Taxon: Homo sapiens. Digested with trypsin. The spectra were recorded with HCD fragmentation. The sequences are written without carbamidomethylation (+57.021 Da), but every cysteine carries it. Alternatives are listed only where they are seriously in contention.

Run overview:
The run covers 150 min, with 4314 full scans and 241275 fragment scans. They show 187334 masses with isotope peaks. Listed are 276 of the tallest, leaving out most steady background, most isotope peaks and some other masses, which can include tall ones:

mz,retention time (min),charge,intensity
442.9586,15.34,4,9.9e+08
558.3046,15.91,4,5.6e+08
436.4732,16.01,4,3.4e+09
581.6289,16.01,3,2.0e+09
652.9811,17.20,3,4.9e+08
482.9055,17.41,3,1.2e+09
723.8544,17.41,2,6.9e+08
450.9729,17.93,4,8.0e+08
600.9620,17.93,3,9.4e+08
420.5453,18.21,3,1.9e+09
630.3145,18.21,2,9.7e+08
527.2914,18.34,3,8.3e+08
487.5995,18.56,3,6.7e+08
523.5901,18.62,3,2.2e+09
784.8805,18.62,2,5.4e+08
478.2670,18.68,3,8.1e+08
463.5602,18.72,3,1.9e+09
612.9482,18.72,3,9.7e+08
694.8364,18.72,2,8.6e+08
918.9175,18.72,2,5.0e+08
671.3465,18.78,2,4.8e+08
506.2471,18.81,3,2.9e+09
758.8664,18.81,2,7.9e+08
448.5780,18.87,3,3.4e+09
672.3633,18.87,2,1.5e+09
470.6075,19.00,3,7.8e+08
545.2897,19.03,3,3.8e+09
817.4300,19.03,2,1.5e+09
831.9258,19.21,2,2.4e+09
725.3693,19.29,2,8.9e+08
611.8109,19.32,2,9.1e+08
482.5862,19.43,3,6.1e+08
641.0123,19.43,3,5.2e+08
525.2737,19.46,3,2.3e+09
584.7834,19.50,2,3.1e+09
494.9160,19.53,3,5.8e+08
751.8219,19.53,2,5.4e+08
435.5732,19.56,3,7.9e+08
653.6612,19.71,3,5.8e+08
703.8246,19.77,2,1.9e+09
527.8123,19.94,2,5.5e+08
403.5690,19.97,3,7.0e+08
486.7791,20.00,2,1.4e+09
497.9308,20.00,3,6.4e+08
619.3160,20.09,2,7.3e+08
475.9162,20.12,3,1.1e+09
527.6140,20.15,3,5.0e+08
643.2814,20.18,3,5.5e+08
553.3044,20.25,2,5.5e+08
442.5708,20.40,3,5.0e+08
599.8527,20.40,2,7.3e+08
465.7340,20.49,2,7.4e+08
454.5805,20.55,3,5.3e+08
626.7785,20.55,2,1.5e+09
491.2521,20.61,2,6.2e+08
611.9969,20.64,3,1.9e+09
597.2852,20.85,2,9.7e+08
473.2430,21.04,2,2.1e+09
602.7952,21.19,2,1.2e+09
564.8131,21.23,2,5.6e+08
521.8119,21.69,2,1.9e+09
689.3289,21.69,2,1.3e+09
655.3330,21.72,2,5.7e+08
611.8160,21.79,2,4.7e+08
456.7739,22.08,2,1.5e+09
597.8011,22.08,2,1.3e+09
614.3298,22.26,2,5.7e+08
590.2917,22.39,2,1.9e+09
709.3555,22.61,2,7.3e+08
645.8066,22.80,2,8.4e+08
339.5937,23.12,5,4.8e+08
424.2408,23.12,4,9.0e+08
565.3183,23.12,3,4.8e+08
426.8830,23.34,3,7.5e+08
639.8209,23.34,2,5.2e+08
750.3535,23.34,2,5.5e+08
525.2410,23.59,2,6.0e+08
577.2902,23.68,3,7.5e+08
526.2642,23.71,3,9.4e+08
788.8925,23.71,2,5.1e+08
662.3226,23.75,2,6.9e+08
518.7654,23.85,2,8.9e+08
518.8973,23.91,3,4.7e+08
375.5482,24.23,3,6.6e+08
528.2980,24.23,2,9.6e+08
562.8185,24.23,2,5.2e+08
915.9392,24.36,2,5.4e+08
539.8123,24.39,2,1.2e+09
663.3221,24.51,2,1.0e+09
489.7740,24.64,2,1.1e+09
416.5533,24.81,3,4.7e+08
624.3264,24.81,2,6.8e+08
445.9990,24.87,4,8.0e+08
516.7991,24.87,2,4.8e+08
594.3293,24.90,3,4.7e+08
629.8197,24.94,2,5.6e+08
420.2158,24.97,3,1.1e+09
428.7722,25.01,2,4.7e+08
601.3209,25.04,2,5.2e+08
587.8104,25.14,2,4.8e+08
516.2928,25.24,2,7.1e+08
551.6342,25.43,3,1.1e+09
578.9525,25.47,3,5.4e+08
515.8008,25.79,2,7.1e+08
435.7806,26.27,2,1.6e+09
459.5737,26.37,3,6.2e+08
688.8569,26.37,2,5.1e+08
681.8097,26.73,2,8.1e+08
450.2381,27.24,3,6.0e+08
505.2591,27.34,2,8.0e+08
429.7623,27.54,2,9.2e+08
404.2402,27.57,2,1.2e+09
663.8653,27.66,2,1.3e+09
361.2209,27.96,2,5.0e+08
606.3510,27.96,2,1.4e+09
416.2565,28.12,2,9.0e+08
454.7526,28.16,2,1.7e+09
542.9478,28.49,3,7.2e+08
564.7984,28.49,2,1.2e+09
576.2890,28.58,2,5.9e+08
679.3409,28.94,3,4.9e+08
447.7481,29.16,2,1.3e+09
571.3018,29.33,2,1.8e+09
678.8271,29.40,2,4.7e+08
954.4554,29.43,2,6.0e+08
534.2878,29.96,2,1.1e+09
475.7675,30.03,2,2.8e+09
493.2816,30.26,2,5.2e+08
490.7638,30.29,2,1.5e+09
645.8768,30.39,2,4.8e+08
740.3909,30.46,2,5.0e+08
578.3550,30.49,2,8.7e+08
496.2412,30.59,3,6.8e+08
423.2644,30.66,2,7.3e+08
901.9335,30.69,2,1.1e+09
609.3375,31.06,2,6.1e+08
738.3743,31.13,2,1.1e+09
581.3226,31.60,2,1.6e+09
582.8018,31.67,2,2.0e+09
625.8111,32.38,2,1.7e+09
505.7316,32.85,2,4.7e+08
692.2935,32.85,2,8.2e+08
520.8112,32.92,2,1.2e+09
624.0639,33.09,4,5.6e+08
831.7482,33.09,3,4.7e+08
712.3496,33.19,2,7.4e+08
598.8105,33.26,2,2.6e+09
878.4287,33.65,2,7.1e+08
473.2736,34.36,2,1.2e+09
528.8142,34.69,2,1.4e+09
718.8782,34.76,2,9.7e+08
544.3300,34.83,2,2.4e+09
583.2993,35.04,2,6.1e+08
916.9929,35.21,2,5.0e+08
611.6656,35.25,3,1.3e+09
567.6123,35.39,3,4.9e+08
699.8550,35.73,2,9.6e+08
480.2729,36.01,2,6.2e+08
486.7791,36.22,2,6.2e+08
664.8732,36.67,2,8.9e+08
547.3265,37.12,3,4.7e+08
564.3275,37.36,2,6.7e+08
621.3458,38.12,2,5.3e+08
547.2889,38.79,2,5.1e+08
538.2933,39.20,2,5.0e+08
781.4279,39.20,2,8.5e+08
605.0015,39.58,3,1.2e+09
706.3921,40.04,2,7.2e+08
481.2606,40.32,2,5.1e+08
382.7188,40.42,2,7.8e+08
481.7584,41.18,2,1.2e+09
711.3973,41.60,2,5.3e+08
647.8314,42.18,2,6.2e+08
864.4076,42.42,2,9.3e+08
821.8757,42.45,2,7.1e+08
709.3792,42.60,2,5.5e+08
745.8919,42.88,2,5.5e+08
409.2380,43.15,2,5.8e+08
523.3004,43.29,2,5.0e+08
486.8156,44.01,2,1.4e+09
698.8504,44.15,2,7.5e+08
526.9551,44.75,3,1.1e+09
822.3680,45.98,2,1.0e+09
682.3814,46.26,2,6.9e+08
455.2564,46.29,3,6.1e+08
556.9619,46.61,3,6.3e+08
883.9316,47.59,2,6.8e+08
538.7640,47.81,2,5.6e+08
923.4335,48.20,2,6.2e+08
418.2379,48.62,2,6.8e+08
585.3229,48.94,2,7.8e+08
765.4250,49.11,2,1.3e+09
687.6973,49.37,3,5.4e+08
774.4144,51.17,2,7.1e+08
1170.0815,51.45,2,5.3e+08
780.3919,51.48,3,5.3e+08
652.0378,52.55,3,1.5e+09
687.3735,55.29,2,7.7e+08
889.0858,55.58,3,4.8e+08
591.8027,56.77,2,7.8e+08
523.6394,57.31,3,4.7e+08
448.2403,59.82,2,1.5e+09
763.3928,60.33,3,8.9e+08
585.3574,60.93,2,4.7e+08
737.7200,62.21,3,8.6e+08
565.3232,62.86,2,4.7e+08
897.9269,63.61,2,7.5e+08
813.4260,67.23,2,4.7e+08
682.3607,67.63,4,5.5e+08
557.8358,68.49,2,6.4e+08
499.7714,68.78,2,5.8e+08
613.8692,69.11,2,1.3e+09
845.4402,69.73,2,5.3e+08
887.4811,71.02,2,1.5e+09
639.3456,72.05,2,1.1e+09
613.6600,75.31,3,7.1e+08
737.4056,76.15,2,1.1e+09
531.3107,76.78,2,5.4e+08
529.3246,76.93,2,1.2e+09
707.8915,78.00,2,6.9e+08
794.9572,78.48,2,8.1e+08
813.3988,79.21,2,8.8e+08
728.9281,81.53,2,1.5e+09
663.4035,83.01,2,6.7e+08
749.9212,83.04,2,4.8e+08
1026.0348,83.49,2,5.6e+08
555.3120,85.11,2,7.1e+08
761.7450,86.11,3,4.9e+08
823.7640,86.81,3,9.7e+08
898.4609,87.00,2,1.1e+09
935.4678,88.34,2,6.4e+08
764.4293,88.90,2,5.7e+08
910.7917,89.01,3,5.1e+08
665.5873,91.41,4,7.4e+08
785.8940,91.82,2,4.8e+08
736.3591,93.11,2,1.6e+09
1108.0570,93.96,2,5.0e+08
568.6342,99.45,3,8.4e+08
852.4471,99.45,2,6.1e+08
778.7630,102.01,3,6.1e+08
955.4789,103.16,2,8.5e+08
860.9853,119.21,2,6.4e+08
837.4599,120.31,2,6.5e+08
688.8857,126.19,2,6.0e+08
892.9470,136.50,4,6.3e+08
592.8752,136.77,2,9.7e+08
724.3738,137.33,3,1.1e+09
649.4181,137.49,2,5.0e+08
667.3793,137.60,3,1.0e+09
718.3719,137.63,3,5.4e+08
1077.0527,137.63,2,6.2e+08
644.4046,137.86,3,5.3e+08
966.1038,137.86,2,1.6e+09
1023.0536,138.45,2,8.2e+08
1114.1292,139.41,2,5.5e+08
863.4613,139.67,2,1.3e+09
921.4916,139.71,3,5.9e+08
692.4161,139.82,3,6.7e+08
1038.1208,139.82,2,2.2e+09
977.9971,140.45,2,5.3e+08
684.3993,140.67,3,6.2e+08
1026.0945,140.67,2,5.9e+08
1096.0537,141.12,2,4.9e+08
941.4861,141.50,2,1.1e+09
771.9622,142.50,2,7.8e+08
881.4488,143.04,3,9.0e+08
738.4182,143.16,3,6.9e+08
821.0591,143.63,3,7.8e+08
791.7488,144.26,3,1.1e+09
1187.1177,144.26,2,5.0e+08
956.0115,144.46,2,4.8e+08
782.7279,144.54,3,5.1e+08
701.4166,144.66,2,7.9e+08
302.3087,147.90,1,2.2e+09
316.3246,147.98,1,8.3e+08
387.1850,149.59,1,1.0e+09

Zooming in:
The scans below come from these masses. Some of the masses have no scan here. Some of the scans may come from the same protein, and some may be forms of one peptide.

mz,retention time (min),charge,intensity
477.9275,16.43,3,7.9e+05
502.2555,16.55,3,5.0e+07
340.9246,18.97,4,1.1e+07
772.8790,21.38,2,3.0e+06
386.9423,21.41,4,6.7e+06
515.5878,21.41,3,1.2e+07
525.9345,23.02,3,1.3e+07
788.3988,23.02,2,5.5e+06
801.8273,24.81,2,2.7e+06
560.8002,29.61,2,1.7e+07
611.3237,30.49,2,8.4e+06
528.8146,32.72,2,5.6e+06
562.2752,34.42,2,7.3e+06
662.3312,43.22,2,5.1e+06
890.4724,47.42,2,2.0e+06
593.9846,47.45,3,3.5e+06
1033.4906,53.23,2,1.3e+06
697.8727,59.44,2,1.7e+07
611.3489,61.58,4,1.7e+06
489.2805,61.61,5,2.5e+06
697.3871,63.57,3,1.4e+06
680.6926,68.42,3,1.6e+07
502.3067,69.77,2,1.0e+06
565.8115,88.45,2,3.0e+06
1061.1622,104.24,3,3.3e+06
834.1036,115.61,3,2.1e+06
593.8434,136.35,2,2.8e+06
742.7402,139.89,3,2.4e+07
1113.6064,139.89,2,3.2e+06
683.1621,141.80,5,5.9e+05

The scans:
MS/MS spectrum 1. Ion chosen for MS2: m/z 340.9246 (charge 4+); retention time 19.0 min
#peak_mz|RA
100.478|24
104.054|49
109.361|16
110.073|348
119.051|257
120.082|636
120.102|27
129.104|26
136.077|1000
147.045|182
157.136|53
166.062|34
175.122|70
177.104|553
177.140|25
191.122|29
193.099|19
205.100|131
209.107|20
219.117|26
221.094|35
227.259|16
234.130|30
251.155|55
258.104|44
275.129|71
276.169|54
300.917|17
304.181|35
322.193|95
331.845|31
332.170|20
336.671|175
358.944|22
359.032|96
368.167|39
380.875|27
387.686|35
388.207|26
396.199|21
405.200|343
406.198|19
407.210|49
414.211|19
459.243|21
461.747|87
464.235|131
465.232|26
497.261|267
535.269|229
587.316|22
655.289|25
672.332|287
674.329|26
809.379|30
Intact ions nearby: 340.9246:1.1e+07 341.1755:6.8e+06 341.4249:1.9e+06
Peak assignments:
y1	175.122
y2	276.169
y3	407.210
y4	464.235
y5	535.269
y6	672.332
y6²⁺	336.671
y7	809.379
y7²⁺	405.200
y8²⁺	461.747
y9²⁺	497.261
y9³⁺	331.845
b2	221.094
b3	368.167
b11³⁺	396.199
a2	193.099
int(GF-CO)	177.104
int(FA-CO)	191.122
int(GF)	205.100
int(HA)	209.107
int(FA)	219.117
int(IH)	251.155
int(HH)	275.129
int(AIH)	322.193
imm M	104.054
imm H	110.073
imm F	120.082
imm Y	136.077
Sequences that fit:
- YGFAIHHAGMTR, very strong
Protein: U5 small nuclear ribonucleoprotein 200 kDa helicase (SNRNP200, O75643)

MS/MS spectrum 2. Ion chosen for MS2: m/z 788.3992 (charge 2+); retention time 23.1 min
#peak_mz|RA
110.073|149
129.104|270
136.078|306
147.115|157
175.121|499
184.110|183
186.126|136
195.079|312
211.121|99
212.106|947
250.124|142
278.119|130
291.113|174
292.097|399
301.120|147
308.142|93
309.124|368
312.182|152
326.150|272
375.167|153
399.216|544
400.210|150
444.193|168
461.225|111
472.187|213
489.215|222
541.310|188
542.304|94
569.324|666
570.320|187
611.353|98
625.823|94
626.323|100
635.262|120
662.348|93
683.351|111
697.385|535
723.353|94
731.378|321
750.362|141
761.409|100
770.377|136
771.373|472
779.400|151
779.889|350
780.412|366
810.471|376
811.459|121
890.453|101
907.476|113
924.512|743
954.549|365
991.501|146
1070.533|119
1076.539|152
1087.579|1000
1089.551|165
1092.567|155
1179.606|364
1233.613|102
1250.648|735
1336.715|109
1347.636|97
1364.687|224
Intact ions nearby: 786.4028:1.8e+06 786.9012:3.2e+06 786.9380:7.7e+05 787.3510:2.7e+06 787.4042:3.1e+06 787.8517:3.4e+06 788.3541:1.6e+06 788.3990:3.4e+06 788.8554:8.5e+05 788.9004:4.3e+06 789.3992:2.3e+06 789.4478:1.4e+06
Peak assignments:
y1	175.121
y2	312.182
y3	399.216
y5	569.324
y6	697.385
y7	810.471
y8	924.512
y9	1087.579
y10	1250.648
y10²⁺	625.823
y11	1364.687
y12²⁺	731.378
b2	212.106
b3	326.150
b4	489.215
y8-NH3	907.476
y10-NH3	1233.613
b2-NH3	195.079
b3-H2O	308.142
b3-NH3	309.124
b4-NH3	472.187
b5-NH3	635.262
a2	184.110
precursor-H2O²⁺	779.400
precursor-NH3²⁺	779.889
int(NY-CO)	250.124
int(NY)	278.119
imm H	110.073
imm Y	136.078
y10²⁺ M+1	626.323
Sequences that fit:
- NPNYYNLQGISHR, very strong
Protein: U5 small nuclear ribonucleoprotein 200 kDa helicase (SNRNP200, O75643)

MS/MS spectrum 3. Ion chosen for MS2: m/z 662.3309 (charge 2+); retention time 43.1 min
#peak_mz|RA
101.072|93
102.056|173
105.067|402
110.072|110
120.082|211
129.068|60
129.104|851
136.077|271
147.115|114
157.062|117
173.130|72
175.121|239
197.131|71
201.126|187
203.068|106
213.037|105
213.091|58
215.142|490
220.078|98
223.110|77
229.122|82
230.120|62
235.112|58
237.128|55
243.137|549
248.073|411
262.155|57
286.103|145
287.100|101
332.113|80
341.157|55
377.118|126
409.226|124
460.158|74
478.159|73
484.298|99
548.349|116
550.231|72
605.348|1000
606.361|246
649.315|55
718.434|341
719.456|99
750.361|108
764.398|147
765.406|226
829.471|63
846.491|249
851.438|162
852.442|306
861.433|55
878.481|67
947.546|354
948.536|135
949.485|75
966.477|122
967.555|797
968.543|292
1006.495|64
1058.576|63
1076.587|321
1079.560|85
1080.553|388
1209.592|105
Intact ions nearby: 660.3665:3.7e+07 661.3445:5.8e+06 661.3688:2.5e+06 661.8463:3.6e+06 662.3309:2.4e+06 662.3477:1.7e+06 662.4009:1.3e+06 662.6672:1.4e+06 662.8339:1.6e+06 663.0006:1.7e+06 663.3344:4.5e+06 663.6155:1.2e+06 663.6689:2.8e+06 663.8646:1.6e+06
Peak assignments:
y1	175.121
y3	409.226
y5	605.348
y6	718.434
y7	846.491
y8	947.546
y9	1076.587
b2	248.073
b3	377.118
y7-NH3	829.471
y9-H2O	1058.576
b4-H2O	460.158
a2	220.078
imm Q	101.072
imm E	102.056
imm F	120.082
Sequences that fit:
- SCETQLPVSFR, very strong
Protein: U5 small nuclear ribonucleoprotein 200 kDa helicase (SNRNP200, O75643)

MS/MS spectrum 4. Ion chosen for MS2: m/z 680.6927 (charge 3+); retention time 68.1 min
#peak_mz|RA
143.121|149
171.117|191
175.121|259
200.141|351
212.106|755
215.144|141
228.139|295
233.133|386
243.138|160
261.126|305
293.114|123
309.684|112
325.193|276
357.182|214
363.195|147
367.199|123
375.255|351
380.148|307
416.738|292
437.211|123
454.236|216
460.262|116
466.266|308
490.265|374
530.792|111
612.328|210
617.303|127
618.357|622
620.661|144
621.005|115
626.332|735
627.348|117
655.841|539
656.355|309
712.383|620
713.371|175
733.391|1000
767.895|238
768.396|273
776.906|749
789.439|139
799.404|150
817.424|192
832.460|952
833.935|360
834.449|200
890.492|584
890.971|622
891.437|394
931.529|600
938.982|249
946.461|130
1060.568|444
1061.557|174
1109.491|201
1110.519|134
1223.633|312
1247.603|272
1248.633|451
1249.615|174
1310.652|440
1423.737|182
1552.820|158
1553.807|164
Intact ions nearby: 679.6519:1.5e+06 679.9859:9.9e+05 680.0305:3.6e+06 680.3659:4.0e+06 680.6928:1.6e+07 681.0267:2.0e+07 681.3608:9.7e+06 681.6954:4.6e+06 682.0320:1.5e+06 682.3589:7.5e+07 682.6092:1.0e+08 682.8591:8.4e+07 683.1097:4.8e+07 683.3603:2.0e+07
Peak assignments:
y1	175.121
y4	490.265
y5	618.357
y5²⁺	309.684
y6	733.391
y6²⁺	367.199
y7	832.460
y7²⁺	416.738
y8	931.529
y8²⁺	466.266
y9	1060.568
y9²⁺	530.792
y10	1223.633
y10²⁺	612.328
y11	1310.652
y11²⁺	655.841
y12	1423.737
y12²⁺	712.383
y13	1552.820
y13²⁺	776.906
y16²⁺	938.982
y16³⁺	626.332
b2	261.126
b5	617.303
b7	817.424
y13-H2O²⁺	767.895
y13-NH3²⁺	768.396
b6-NH3	713.371
b7-H2O	799.404
a2	233.133
int(NI-CO)	200.141
int(PN)	212.106
int(NI)	228.139
int(IE)	243.138
int(YE)	293.114
int(NIE)	357.182
int(SYE)	380.148
int(PNIE)	454.236
Sequences that fit:
- YPNIELSYEVVDKDSIR, very strong
Protein: U5 small nuclear ribonucleoprotein 200 kDa helicase (SNRNP200, O75643)

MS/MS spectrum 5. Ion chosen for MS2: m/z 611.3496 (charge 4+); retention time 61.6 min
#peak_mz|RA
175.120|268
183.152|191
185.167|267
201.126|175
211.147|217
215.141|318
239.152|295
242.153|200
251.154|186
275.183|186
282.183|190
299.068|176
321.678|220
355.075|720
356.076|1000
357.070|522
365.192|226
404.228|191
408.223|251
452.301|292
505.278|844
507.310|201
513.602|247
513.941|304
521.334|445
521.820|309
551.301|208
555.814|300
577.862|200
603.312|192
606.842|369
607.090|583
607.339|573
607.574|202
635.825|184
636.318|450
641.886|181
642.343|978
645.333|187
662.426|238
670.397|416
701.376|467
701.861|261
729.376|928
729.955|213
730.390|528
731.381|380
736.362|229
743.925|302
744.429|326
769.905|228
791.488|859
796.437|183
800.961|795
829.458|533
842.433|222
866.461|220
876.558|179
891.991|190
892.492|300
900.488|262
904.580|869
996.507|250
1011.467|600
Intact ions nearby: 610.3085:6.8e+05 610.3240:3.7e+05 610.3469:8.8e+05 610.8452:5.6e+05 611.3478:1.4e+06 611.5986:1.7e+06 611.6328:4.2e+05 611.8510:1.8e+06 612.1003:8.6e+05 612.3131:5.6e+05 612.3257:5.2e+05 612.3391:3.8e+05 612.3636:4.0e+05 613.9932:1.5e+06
Peak assignments:
y1	175.120
y3	404.228
y4	505.278
y5	642.343
y5²⁺	321.678
y6	729.376
y6²⁺	365.192
y12²⁺	701.376
y13²⁺	769.905
y13³⁺	513.602
y14³⁺	551.301
b4	452.301
b5²⁺	275.183
b6	662.426
b7	791.488
b8	904.580
b10²⁺	577.862
b11²⁺	641.886
b12²⁺	670.397
b13²⁺	743.925
b14²⁺	800.961
y11-H2O²⁺	635.825
y11-NH3²⁺	636.318
b2-NH3	239.152
b16-H2O²⁺	891.991
b16-NH3²⁺	892.492
precursor-H2O⁴⁺	606.842
precursor-NH3⁴⁺	607.090
int(PL-CO)	183.152
int(IS)	201.126
int(PL)	211.147
int(IQ)	242.153
int(LH)	251.154
y13³⁺ M+1	513.941
precursor-NH3⁴⁺ M+1	607.339
b13²⁺ M+1	744.429
Sequences that fit:
- VRPVPLELHIQGFNISHTQTR, very strong
Protein: U5 small nuclear ribonucleoprotein 200 kDa helicase (SNRNP200, O75643)

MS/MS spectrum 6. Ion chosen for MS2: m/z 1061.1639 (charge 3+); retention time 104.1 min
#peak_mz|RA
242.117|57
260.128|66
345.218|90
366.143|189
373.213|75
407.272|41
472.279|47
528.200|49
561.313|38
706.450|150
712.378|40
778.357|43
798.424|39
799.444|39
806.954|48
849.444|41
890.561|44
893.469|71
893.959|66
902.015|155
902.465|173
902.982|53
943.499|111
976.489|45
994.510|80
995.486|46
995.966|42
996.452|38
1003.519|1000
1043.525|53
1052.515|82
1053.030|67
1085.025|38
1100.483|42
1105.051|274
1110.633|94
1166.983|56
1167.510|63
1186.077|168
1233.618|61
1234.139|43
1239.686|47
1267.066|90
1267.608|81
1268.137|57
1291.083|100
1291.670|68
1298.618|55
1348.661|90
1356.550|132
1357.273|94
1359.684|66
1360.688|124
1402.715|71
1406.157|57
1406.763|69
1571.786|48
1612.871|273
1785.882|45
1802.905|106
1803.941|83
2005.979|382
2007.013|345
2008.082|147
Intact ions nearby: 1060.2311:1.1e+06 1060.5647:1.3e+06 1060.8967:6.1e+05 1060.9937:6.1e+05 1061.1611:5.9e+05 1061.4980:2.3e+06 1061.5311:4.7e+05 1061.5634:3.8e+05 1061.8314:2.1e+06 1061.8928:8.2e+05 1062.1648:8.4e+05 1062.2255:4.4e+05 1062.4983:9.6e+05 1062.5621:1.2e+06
Peak assignments: none
Sequences that fit: unidentified

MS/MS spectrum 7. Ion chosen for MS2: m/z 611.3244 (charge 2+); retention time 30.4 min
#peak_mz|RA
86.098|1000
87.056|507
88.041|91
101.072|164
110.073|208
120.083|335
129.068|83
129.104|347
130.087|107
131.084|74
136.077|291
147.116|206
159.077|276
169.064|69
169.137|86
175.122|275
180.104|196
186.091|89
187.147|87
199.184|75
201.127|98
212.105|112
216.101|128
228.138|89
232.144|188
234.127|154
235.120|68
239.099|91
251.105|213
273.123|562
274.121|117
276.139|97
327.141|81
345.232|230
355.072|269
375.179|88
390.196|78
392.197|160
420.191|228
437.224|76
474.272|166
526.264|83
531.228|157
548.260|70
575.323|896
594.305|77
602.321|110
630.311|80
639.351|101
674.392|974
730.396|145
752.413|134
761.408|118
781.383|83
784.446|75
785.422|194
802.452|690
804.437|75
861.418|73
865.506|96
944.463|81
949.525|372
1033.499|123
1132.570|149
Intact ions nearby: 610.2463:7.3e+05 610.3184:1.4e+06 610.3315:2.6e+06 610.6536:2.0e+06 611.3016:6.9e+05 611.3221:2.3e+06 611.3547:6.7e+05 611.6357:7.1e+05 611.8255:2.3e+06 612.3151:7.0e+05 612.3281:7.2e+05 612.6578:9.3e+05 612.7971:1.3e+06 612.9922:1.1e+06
Peak assignments:
y1	175.122
y2	232.144
y3	345.232
y4	474.272
y5	575.323
y6	674.392
y7	802.452
y8	949.525
b2	159.077
b3	273.123
b4	420.191
b5	548.260
y7-H2O	784.446
y7-NH3	785.422
b5-NH3	531.228
a2	131.084
a4	392.197
precursor-H2O²⁺	602.321
int(VT)	201.127
int(QV)	228.138
int(FQ)	276.139
imm L/I	86.098
imm N	87.056
imm Q	101.072
imm F	120.083
Sequences that fit:
- TGNFQVTELGR, very strong
Protein: U5 small nuclear ribonucleoprotein 200 kDa helicase (SNRNP200, O75643)

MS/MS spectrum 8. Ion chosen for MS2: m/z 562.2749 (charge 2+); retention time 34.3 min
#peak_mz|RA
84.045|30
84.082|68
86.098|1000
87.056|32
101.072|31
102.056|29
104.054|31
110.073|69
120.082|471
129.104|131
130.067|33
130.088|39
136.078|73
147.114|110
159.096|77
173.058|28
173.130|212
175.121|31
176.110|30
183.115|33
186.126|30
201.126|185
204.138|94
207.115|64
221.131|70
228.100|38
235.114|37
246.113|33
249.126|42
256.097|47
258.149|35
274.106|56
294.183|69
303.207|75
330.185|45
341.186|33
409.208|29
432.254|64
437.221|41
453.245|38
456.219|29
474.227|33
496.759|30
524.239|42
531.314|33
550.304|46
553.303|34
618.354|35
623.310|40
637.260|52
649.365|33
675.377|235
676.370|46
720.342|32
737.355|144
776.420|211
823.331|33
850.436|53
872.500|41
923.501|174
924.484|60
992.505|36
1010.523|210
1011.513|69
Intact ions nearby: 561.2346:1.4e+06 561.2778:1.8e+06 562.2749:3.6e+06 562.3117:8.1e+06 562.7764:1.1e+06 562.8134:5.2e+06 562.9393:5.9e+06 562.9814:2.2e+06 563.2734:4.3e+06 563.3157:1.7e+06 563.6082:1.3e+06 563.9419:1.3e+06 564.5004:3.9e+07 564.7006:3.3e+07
Peak assignments:
y1	147.114
y2	294.183
y3	409.208
y4	524.239
y5	623.310
y6	737.355
y7	850.436
b2	173.058
b3	274.106
y1-H2O	129.104
y1-NH3	130.088
b3-H2O	256.097
a3	246.113
imm K-NH3	84.082
imm L/I	86.098
imm N	87.056
imm F	120.082
Sequences that fit:
- DGTINVDDFK, very strong
Protein: U5 small nuclear ribonucleoprotein 200 kDa helicase (SNRNP200, O75643)

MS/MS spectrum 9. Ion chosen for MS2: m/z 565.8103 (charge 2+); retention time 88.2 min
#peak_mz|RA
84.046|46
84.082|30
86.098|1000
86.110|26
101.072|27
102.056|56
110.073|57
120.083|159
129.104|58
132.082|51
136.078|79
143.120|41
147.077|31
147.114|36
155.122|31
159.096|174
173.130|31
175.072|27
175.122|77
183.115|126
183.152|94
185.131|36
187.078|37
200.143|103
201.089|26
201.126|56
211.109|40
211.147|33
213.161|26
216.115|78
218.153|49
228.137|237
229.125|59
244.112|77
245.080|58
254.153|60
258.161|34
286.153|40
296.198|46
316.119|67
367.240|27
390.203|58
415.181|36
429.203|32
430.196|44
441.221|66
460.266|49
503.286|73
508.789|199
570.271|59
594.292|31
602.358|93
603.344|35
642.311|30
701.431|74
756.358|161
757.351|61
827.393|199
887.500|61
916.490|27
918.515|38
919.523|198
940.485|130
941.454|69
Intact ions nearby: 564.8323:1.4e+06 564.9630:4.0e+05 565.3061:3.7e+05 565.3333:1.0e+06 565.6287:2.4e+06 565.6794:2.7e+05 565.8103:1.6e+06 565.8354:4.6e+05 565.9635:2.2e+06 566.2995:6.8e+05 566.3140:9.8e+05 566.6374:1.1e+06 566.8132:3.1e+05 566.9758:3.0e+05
Peak assignments:
y1	147.114
y2	218.153
y4	390.203
y5	503.286
y6	602.358
y7	701.431
y8	887.500
b2	244.112
b3	430.196
y1-H2O	129.104
y2-H2O	200.143
y2-NH3	201.126
a2	216.115
imm K-NH3	84.082
imm L/I	86.098
imm W	159.096
Sequences that fit:
- GWWVVIGDAK, strong
Protein: U5 small nuclear ribonucleoprotein 200 kDa helicase (SNRNP200, O75643)

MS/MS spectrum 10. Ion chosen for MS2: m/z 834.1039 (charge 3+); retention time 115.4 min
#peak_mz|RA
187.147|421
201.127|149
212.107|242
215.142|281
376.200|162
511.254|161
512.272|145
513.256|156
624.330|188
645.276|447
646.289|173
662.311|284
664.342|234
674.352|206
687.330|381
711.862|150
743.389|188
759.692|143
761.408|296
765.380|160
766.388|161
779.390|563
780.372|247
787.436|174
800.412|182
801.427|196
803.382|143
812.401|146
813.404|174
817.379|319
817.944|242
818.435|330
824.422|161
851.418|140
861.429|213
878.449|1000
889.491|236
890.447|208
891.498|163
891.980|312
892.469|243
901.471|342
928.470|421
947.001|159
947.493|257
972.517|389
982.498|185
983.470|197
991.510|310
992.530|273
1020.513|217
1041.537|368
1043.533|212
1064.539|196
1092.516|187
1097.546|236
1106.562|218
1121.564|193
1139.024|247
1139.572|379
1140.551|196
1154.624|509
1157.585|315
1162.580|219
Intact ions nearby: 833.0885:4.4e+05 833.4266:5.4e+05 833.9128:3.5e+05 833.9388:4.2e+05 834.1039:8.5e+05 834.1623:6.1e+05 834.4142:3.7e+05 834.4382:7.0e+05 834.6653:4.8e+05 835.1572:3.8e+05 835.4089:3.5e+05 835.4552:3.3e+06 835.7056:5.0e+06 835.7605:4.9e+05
Peak assignments:
y4	376.200
y5	513.256
y7	687.330
y8	800.412
y9	928.470
y10	1041.537
y11	1154.624
y17²⁺	889.491
y18²⁺	947.001
y19²⁺	1020.513
y21³⁺	743.389
y10-H2O²⁺	512.272
y16-NH3²⁺	824.422
b8-H2O	817.379
int(PEANV)	511.254
Sequences that fit:
- VGDTSFDLPEANVLIQISSHGGSR picked at isotope +1, strong

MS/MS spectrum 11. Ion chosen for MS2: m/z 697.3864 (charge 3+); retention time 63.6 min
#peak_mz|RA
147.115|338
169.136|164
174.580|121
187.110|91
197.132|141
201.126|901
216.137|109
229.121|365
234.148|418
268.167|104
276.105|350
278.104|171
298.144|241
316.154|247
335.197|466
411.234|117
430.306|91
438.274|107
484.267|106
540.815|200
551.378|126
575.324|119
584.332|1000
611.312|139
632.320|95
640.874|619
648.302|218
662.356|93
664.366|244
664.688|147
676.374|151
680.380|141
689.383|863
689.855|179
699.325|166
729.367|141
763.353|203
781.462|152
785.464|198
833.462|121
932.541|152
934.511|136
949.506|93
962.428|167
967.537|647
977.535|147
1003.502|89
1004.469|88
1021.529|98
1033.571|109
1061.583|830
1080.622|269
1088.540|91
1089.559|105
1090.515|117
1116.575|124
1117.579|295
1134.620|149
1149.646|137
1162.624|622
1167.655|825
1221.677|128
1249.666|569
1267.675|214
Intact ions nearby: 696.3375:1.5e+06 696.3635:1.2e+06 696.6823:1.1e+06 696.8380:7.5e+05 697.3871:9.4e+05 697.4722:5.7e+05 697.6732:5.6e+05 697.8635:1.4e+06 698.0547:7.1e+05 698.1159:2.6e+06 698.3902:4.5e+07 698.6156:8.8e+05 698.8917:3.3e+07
Peak assignments:
y6	729.367
b2	197.132
b10	1134.620
b17-H2O²⁺	949.506
a2	169.136
Sequences that fit:
- VPLELHIQGFNISHTQTR, very weak
- ITGQLESLESRWTELLSK, very weak
Protein: U5 small nuclear ribonucleoprotein 200 kDa helicase (SNRNP200, O75643), if the peptide is right

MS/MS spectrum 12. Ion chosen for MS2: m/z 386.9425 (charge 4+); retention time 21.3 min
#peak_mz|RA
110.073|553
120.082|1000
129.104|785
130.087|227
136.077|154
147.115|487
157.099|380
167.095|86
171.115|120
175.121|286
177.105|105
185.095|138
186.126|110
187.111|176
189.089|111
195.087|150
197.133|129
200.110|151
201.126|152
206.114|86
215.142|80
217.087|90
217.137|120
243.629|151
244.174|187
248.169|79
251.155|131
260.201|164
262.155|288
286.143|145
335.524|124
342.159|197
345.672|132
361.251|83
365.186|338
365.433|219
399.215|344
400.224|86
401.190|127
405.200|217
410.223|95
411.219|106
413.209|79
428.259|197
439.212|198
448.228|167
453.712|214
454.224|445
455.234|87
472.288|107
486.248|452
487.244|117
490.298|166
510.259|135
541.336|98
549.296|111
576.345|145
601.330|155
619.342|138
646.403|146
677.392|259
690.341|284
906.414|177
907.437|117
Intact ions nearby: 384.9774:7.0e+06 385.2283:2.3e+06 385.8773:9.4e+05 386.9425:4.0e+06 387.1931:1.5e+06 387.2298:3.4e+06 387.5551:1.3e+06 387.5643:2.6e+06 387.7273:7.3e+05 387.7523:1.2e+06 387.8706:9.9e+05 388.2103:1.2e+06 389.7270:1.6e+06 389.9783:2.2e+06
Peak assignments:
y1	175.121
y2	262.155
y3	399.215
y3²⁺	200.110
y4	486.248
y4²⁺	243.629
y6	690.341
y6²⁺	345.672
y8	906.414
y8²⁺	453.712
y9²⁺	510.259
y11³⁺	405.200
y12³⁺	454.224
b2	185.095
y7-H2O²⁺	401.190
a2	157.099
int(SE-CO)	189.089
int(LS)	201.126
int(SE)	217.087
int(HL)	251.155
int(FGH)	342.159
int(PFGH)	439.212
imm H	110.073
imm F	120.082
Sequences that fit:
- SPFGHLSEGFSHSR, very strong
Protein: Sequestosome-1 (SQSTM1, Q13501)

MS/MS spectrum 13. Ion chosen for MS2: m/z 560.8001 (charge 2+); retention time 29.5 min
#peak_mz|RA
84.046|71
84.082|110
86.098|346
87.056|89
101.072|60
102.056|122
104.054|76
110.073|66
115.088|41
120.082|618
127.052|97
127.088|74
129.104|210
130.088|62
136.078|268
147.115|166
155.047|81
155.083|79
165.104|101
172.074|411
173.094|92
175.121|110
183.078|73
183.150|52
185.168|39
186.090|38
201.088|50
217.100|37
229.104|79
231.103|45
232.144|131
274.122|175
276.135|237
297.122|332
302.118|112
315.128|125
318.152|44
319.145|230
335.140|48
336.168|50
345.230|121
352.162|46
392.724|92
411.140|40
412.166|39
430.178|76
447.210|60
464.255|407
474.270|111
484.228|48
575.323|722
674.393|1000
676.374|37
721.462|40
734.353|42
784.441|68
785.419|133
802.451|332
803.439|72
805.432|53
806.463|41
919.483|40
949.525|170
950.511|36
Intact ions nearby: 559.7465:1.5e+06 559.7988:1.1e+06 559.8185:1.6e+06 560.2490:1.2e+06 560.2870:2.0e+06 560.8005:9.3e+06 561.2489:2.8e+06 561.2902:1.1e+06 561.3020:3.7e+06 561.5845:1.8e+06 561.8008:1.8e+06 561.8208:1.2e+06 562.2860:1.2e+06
Relative to scan 7, the neutral mass is about 101.05 Da lighter. Shared peaks include scan 7's y1, y2, y3, y4, y5, y6, y7 and y8. Shifted by that mass: scan 7's b3 to 172.074 (b2 here), b4 to 319.145 (b3 here), b5 to 447.210 (b4 here).
Peak assignments:
y1	175.121
y2	232.144
y3	345.230
y4	474.270
y5	575.323
y6	674.393
y7	802.451
y8	949.525
b2	172.074
b3	319.145
b4	447.210
y7-H2O	784.441
y7-NH3	785.419
y7-H2O²⁺	392.724
b2-NH3	155.047
b3-NH3	302.118
b4-NH3	430.178
imm E-H2O	84.046
imm L/I	86.098
imm N	87.056
imm Q	101.072
imm E	102.056
imm F	120.082
Sequences that fit:
- GNFQVTELGR, very strong
Protein: U5 small nuclear ribonucleoprotein 200 kDa helicase (SNRNP200, O75643)

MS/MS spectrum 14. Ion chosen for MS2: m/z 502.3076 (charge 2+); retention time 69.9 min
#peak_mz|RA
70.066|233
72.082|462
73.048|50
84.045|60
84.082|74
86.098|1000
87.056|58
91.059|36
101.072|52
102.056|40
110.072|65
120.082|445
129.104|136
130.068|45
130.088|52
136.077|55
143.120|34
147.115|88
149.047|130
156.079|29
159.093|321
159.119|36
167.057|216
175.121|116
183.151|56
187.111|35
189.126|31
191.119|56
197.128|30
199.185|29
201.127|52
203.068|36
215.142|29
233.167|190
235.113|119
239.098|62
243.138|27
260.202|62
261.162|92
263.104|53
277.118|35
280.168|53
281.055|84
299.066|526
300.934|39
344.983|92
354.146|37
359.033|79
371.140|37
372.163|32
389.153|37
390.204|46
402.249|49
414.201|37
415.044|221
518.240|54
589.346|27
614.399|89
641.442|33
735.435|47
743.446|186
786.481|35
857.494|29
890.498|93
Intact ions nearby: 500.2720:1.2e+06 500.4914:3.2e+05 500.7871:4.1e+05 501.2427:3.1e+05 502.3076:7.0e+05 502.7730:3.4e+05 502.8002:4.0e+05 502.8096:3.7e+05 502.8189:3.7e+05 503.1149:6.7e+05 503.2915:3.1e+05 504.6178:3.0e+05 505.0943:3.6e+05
Peak assignments:
y1	175.121
y3	402.249
y5	614.399
y6	743.446
b2	261.162
b3	390.204
a2	233.167
int(FE)	277.118
imm V	72.082
imm E-H2O	84.045
imm L/I	86.098
imm N	87.056
imm E	102.056
imm F	120.082
Sequences that fit:
- IFEIVLNR, weak
Protein: U5 small nuclear ribonucleoprotein 200 kDa helicase (SNRNP200, O75643), if the peptide is right

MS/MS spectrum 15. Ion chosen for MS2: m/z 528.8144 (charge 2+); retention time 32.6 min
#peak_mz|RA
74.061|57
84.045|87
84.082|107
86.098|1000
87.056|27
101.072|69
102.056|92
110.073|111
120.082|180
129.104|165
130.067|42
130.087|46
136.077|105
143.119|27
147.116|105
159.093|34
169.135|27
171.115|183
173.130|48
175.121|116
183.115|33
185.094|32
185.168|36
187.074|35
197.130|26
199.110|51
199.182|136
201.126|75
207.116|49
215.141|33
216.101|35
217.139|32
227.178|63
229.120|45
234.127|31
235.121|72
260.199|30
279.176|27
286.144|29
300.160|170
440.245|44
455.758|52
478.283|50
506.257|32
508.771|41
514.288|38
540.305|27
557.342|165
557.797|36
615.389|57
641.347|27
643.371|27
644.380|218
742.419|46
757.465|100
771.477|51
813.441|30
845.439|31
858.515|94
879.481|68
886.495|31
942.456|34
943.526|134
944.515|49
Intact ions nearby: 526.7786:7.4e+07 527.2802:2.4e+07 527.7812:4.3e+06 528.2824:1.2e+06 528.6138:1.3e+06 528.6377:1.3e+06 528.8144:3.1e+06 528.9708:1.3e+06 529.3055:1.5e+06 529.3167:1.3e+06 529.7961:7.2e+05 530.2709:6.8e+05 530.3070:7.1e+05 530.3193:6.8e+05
Peak assignments:
y1	175.121
y5	557.342
y5²⁺	279.176
y6	644.380
y7	757.465
y8	886.495
y9	943.526
b2	171.115
b3	300.160
a2	143.119
int(IS-CO)	173.130
int(IS-H2O)	183.115
int(SP)	185.094
int(GE)	187.074
int(PT)	199.110
int(IS)	201.126
int(SPT)	286.144
imm T	74.061
imm E-H2O	84.045
imm L/I	86.098
imm E	102.056
Sequences that fit:
- IGEISPTALR, very strong
Protein: Solute carrier family 2, facilitated glucose transporter member 3 (SLC2A3, P11169) (or a close relative)

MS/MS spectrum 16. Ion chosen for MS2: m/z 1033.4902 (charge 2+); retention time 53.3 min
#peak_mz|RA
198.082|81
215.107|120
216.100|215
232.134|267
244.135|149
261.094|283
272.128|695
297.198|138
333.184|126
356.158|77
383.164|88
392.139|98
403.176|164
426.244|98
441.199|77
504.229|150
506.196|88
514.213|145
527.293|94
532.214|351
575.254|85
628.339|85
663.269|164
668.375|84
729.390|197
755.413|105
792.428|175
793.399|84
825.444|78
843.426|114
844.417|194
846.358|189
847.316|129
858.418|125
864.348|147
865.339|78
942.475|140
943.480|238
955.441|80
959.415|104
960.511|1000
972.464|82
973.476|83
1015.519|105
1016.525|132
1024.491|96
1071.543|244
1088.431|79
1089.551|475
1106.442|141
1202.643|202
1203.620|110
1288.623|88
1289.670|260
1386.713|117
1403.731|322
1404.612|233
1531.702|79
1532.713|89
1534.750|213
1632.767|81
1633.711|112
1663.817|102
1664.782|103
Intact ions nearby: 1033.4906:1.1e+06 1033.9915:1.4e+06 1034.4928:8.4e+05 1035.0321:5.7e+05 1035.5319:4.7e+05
Peak assignments:
y2	232.134
y3	333.184
y7	792.428
y9	960.511
y10	1089.551
y11	1202.643
y12	1289.670
y13	1403.731
y14	1534.750
y15	1663.817
b3	272.128
b4	403.176
b5	532.214
b6	663.269
b8	864.348
b10	1106.442
b14	1531.702
b15	1632.767
y2-NH3	215.107
y9-NH3	943.480
y10-H2O	1071.543
y13-NH3	1386.713
b5-H2O	514.213
b8-NH3	847.316
b9-H2O	959.415
b10-H2O	1088.431
a3	244.135
precursor-H2O²⁺	1024.491
int(TN)	216.100
int(ME)	261.094
int(PAK)	297.198
int(MEM)	392.139
int(PAKET)	527.293
int(PAKETT)	628.339
b14 M+1	1532.713
Sequences that fit:
- DGVMEMNSIEPAKETTTNV, very strong
Protein: Solute carrier family 2, facilitated glucose transporter member 3 (SLC2A3, P11169)

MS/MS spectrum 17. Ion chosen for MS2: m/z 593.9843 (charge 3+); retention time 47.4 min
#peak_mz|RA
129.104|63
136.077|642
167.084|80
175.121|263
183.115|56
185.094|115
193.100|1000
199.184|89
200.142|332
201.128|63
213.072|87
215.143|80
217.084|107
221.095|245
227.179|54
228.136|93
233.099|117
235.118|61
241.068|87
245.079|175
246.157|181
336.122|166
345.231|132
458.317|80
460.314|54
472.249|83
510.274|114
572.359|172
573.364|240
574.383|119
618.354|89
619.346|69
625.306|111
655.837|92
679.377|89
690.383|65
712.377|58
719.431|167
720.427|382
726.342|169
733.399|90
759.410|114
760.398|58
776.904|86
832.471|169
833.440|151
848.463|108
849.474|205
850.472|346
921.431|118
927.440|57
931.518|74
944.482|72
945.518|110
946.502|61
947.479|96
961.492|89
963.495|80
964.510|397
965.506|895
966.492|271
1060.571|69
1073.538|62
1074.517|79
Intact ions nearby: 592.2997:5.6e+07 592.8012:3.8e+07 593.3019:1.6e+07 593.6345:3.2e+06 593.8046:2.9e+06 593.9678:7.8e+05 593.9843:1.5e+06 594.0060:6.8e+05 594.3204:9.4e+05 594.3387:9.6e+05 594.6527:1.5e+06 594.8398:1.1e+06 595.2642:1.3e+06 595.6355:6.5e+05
Relative to scan 4, the neutral mass is about 260.13 Da lighter. Shared peaks include scan 4's y5, y6, y7, y8, y9, y11²⁺, y12²⁺ and y13²⁺.
Peak assignments:
y1	175.121
y5	618.354
y6	733.399
y7	832.471
y8	931.518
y9	1060.571
y11²⁺	655.837
y12²⁺	712.377
y13²⁺	776.904
y14²⁺	833.440
b2	228.136
y4-H2O	472.249
a2	200.142
imm Y	136.077
Sequences that fit:
- NIELSYEVVDKDSIR, strong
Protein: U5 small nuclear ribonucleoprotein 200 kDa helicase (SNRNP200, O75643)

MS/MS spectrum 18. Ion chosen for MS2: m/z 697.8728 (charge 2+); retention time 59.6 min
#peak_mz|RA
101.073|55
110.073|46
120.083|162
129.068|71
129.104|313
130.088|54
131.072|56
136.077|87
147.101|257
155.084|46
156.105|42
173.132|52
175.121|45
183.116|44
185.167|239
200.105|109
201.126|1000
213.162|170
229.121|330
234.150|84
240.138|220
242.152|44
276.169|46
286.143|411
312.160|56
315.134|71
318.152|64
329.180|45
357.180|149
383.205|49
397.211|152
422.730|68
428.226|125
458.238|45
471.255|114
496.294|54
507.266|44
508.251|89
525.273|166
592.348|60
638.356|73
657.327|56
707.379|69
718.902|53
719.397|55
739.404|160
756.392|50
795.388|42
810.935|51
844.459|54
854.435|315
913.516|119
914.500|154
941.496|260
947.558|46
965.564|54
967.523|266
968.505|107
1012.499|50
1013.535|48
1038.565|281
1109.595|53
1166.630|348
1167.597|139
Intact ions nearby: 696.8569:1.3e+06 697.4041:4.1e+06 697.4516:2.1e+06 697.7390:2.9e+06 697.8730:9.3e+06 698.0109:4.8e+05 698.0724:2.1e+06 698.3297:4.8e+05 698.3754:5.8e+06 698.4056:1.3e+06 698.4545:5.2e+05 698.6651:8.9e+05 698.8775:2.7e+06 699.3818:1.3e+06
Peak assignments:
y2	234.150
y3	397.211
y4	525.273
y5	638.356
y6	739.404
y7	854.435
y8	967.523
y9	1038.565
y10	1109.595
y11	1166.630
b2	229.121
b3	286.143
b4	357.180
y1-H2O	129.104
y1-NH3	130.088
y4-H2O	507.266
y4-NH3	508.251
a2	201.126
int(GA)	129.068
int(GAA)	200.105
int(IQ)	242.152
imm Q	101.073
imm Y	136.077
Sequences that fit:
- DIGAALDTIQYSK, very strong
Protein: Sequestosome-1 (SQSTM1, Q13501)

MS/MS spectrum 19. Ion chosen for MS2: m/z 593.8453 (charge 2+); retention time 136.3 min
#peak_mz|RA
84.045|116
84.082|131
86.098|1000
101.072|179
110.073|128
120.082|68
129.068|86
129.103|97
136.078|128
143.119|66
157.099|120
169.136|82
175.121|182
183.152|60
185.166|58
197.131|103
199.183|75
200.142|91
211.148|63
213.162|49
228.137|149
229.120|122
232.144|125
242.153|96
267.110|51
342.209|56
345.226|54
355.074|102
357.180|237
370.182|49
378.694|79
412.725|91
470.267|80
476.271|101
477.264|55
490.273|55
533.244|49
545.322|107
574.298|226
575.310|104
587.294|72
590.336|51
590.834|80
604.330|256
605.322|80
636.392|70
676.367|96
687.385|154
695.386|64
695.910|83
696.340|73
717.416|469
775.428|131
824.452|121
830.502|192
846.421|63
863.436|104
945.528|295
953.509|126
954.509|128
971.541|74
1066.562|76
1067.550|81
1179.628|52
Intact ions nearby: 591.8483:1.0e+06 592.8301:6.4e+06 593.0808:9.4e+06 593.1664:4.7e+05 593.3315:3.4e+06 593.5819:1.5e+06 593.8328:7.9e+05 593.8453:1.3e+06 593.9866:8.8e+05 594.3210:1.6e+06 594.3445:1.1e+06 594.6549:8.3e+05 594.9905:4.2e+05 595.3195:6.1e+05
Peak assignments:
y1	175.121
y2	232.144
y3	345.226
y4	476.271
y5	604.330
y6	717.416
y7	830.502
y8	945.528
b2	129.068
b3	242.153
b4	357.180
b5	470.267
b8-H2O	824.452
a2	101.072
int(LD)	229.120
int(LDI)	342.209
imm Q-NH3	84.045
imm L/I	86.098
Sequences that fit:
- GALDILQMLGR, very strong
Protein: U5 small nuclear ribonucleoprotein 200 kDa helicase (SNRNP200, O75643)

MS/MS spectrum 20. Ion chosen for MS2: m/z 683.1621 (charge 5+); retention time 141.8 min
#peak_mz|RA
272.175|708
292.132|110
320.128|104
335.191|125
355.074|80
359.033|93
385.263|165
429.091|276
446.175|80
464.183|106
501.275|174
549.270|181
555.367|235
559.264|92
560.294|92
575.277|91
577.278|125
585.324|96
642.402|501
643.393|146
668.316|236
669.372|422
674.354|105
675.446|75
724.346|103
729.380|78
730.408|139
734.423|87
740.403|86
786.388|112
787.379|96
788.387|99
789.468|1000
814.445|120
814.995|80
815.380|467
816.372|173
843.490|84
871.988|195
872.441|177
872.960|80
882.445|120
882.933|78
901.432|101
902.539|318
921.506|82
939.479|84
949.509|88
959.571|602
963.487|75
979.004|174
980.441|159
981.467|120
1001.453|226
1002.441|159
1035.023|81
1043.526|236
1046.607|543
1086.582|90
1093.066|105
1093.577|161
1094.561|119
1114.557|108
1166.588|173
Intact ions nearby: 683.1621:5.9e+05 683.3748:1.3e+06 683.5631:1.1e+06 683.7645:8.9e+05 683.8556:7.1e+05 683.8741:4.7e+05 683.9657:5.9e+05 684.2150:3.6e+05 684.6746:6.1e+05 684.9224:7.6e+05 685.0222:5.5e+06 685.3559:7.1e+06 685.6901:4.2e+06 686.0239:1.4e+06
Peak assignments:
y7	949.509
y8	1086.582
y13²⁺	814.445
y15²⁺	921.506
y16²⁺	979.004
y17²⁺	1043.526
y18²⁺	1093.066
b8	815.380
b9	1001.453
y17-NH3²⁺	1035.023
a8	787.379
y18²⁺ M+1	1093.577
Sequences that fit:
- VHGSSEAFWILVEDVDSEVILHHEYFLLK, strong
Protein: U5 small nuclear ribonucleoprotein 200 kDa helicase (SNRNP200, O75643)

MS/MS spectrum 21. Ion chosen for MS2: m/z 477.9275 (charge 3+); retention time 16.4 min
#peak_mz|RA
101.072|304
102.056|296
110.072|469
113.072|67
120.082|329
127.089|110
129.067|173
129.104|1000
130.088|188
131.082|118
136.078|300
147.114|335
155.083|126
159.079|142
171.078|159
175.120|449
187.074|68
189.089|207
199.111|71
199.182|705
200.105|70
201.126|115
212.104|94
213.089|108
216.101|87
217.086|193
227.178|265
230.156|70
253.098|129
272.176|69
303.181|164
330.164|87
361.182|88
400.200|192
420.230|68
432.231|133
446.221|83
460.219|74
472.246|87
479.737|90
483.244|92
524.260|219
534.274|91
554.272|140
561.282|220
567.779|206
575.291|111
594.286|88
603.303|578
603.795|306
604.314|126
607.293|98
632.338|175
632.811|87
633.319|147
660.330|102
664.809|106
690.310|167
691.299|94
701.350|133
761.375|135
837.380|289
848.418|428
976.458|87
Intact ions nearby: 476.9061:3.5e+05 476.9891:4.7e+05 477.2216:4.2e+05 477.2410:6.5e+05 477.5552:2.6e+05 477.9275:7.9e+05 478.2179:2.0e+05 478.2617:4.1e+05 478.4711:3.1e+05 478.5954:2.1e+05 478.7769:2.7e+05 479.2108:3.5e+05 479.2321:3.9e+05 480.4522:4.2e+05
Peak assignments:
y1	175.120
y5	632.338
y6	761.375
y7	848.418
y9²⁺	524.260
y10²⁺	567.779
y11²⁺	603.303
b2	227.178
y8-H2O²⁺	479.737
y11-H2O²⁺	594.286
a2	199.182
precursor-NH3³⁺	472.246
imm Q	101.072
imm E	102.056
Sequences that fit:
- LLASAQSEAEKER, very strong
Protein: U5 small nuclear ribonucleoprotein 200 kDa helicase (SNRNP200, O75643)

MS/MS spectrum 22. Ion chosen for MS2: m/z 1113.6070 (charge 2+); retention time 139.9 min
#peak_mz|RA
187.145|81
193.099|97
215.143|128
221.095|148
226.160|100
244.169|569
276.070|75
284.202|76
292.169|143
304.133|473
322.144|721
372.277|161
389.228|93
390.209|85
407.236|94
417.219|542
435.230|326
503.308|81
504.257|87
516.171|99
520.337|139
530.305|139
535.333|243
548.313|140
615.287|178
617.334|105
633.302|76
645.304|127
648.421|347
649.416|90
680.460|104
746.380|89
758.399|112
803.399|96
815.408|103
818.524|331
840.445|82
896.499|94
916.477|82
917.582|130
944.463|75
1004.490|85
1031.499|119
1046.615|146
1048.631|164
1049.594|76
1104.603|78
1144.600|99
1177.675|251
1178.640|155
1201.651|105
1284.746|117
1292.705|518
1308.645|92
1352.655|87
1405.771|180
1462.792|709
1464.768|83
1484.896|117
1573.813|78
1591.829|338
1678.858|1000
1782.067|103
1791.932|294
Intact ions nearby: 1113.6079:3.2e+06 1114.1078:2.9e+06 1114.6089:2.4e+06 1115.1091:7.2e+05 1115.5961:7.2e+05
Peak assignments:
y2	244.169
y4	535.333
y5	648.421
y7	818.524
y8	917.582
y9	1048.631
y10	1177.675
y11	1292.705
y12	1405.771
y13	1462.792
y14	1591.829
y15	1678.858
y16	1791.932
y16²⁺	896.499
b2	221.095
b3	322.144
b4	435.230
b5	548.313
y14-H2O	1573.813
b3-H2O	304.133
b4-H2O	417.219
b5-H2O	530.305
b6-H2O	617.334
b7-H2O	746.380
b8-H2O	803.399
b9-H2O	916.477
b10-H2O	1031.499
a2	193.099
precursor-H2O²⁺	1104.603
int(TL-CO)	187.145
int(TL)	215.143
int(GII)	284.202
int(YK)	292.169
Sequences that fit:
- GYTLLSEGIDEMVGIIYKPK, very strong
Protein: U5 small nuclear ribonucleoprotein 200 kDa helicase (SNRNP200, O75643)

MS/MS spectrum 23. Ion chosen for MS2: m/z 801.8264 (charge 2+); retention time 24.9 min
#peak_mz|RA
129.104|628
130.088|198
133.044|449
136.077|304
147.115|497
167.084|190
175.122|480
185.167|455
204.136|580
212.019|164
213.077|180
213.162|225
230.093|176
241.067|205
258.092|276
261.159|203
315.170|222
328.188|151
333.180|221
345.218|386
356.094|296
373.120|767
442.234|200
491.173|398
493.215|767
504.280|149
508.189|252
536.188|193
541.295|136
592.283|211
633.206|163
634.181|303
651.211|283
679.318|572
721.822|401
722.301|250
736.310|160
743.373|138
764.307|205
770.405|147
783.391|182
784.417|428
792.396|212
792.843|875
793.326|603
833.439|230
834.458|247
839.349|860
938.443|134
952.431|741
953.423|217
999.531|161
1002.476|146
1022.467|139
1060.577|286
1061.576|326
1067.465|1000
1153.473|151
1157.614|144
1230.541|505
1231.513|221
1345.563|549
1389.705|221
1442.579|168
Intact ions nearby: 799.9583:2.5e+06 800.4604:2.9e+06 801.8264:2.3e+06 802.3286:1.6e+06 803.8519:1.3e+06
Peak assignments:
y1	147.115
y2	204.136
y3	333.180
y4	493.215
y5	592.283
y6	679.318
y7	839.349
y8	952.431
y9	1067.465
y10	1230.541
y11	1345.563
y12²⁺	721.822
b2	258.092
b3	373.120
b4	536.188
b5	651.211
b6	764.307
y1-H2O	129.104
y1-NH3	130.088
y3-H2O	315.170
b5-H2O	633.206
a1	133.044
a4	508.189
a6	736.310
imm Y	136.077
Sequences that fit:
- CPDYDLCSVCEGK, very strong
Protein: Sequestosome-1 (SQSTM1, Q13501)

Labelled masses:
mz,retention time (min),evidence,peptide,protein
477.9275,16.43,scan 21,LLASAQSEAEKER,SNRNP200
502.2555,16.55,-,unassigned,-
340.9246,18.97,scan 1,YGFAIHHAGMTR,SNRNP200
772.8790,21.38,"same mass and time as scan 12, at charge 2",SPFGHLSEGFSHSR,SQSTM1
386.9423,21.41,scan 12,SPFGHLSEGFSHSR,SQSTM1
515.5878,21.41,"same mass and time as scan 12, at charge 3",SPFGHLSEGFSHSR,SQSTM1
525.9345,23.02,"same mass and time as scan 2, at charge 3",NPNYYNLQGISHR,SNRNP200
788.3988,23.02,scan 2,NPNYYNLQGISHR,SNRNP200
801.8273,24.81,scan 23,CPDYDLCSVCEGK,SQSTM1
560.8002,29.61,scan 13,GNFQVTELGR,SNRNP200
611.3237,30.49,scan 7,TGNFQVTELGR,SNRNP200
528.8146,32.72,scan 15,IGEISPTALR,SLC2A3 (or a close relative)
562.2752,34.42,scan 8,DGTINVDDFK,SNRNP200
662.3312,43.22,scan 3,SCETQLPVSFR,SNRNP200
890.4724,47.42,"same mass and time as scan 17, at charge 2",NIELSYEVVDKDSIR,SNRNP200
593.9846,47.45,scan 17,NIELSYEVVDKDSIR,SNRNP200
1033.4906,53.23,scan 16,DGVMEMNSIEPAKETTTNV,SLC2A3
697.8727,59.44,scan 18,DIGAALDTIQYSK,SQSTM1
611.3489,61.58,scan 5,VRPVPLELHIQGFNISHTQTR,SNRNP200
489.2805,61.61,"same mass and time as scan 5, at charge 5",VRPVPLELHIQGFNISHTQTR,SNRNP200
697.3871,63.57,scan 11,VPLELHIQGFNISHTQTR (only a guess),"SNRNP200, if the peptide is right"
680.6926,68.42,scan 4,YPNIELSYEVVDKDSIR,SNRNP200
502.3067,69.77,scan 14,IFEIVLNR (only a guess),"SNRNP200, if the peptide is right"
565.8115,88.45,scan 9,GWWVVIGDAK,SNRNP200
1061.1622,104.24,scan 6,unassigned,-
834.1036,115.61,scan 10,VGDTSFDLPEANVLIQISSHGGSR picked at isotope +1,-
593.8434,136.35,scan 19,GALDILQMLGR,SNRNP200
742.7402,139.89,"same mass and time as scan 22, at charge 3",GYTLLSEGIDEMVGIIYKPK,SNRNP200
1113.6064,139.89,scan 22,GYTLLSEGIDEMVGIIYKPK,SNRNP200
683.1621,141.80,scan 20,VHGSSEAFWILVEDVDSEVILHHEYFLLK,SNRNP200

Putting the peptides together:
- Scans 1, 2, 3, 4, 5, 7, 8, 9, 13, 17, 19, 20, 21 and 22: 14 peptides of U5 small nuclear ribonucleoprotein 200 kDa helicase (SNRNP200, O75643). These scans cover residues 86-105, 333-345, 528-537, 780-791, 845-855, 976-986, 1214-1242, 1277-1287, 1518-1538, 1767-1779, 2014-2030 and 2063-2072 of its 2136 residues. Scans 11 and 14 may belong here too.
- Scans 12, 18 and 23: 3 peptides of Sequestosome-1 (SQSTM1, Q13501). These scans cover residues 145-157, 170-183 and 423-435 of its 440 residues.
- Scans 15 and 16: 2 peptides of Solute carrier family 2, facilitated glucose transporter member 3 (SLC2A3, P11169). These scans cover residues 142-151 and 478-496 of its 496 residues. 1 of the peptides could also come from a close relative.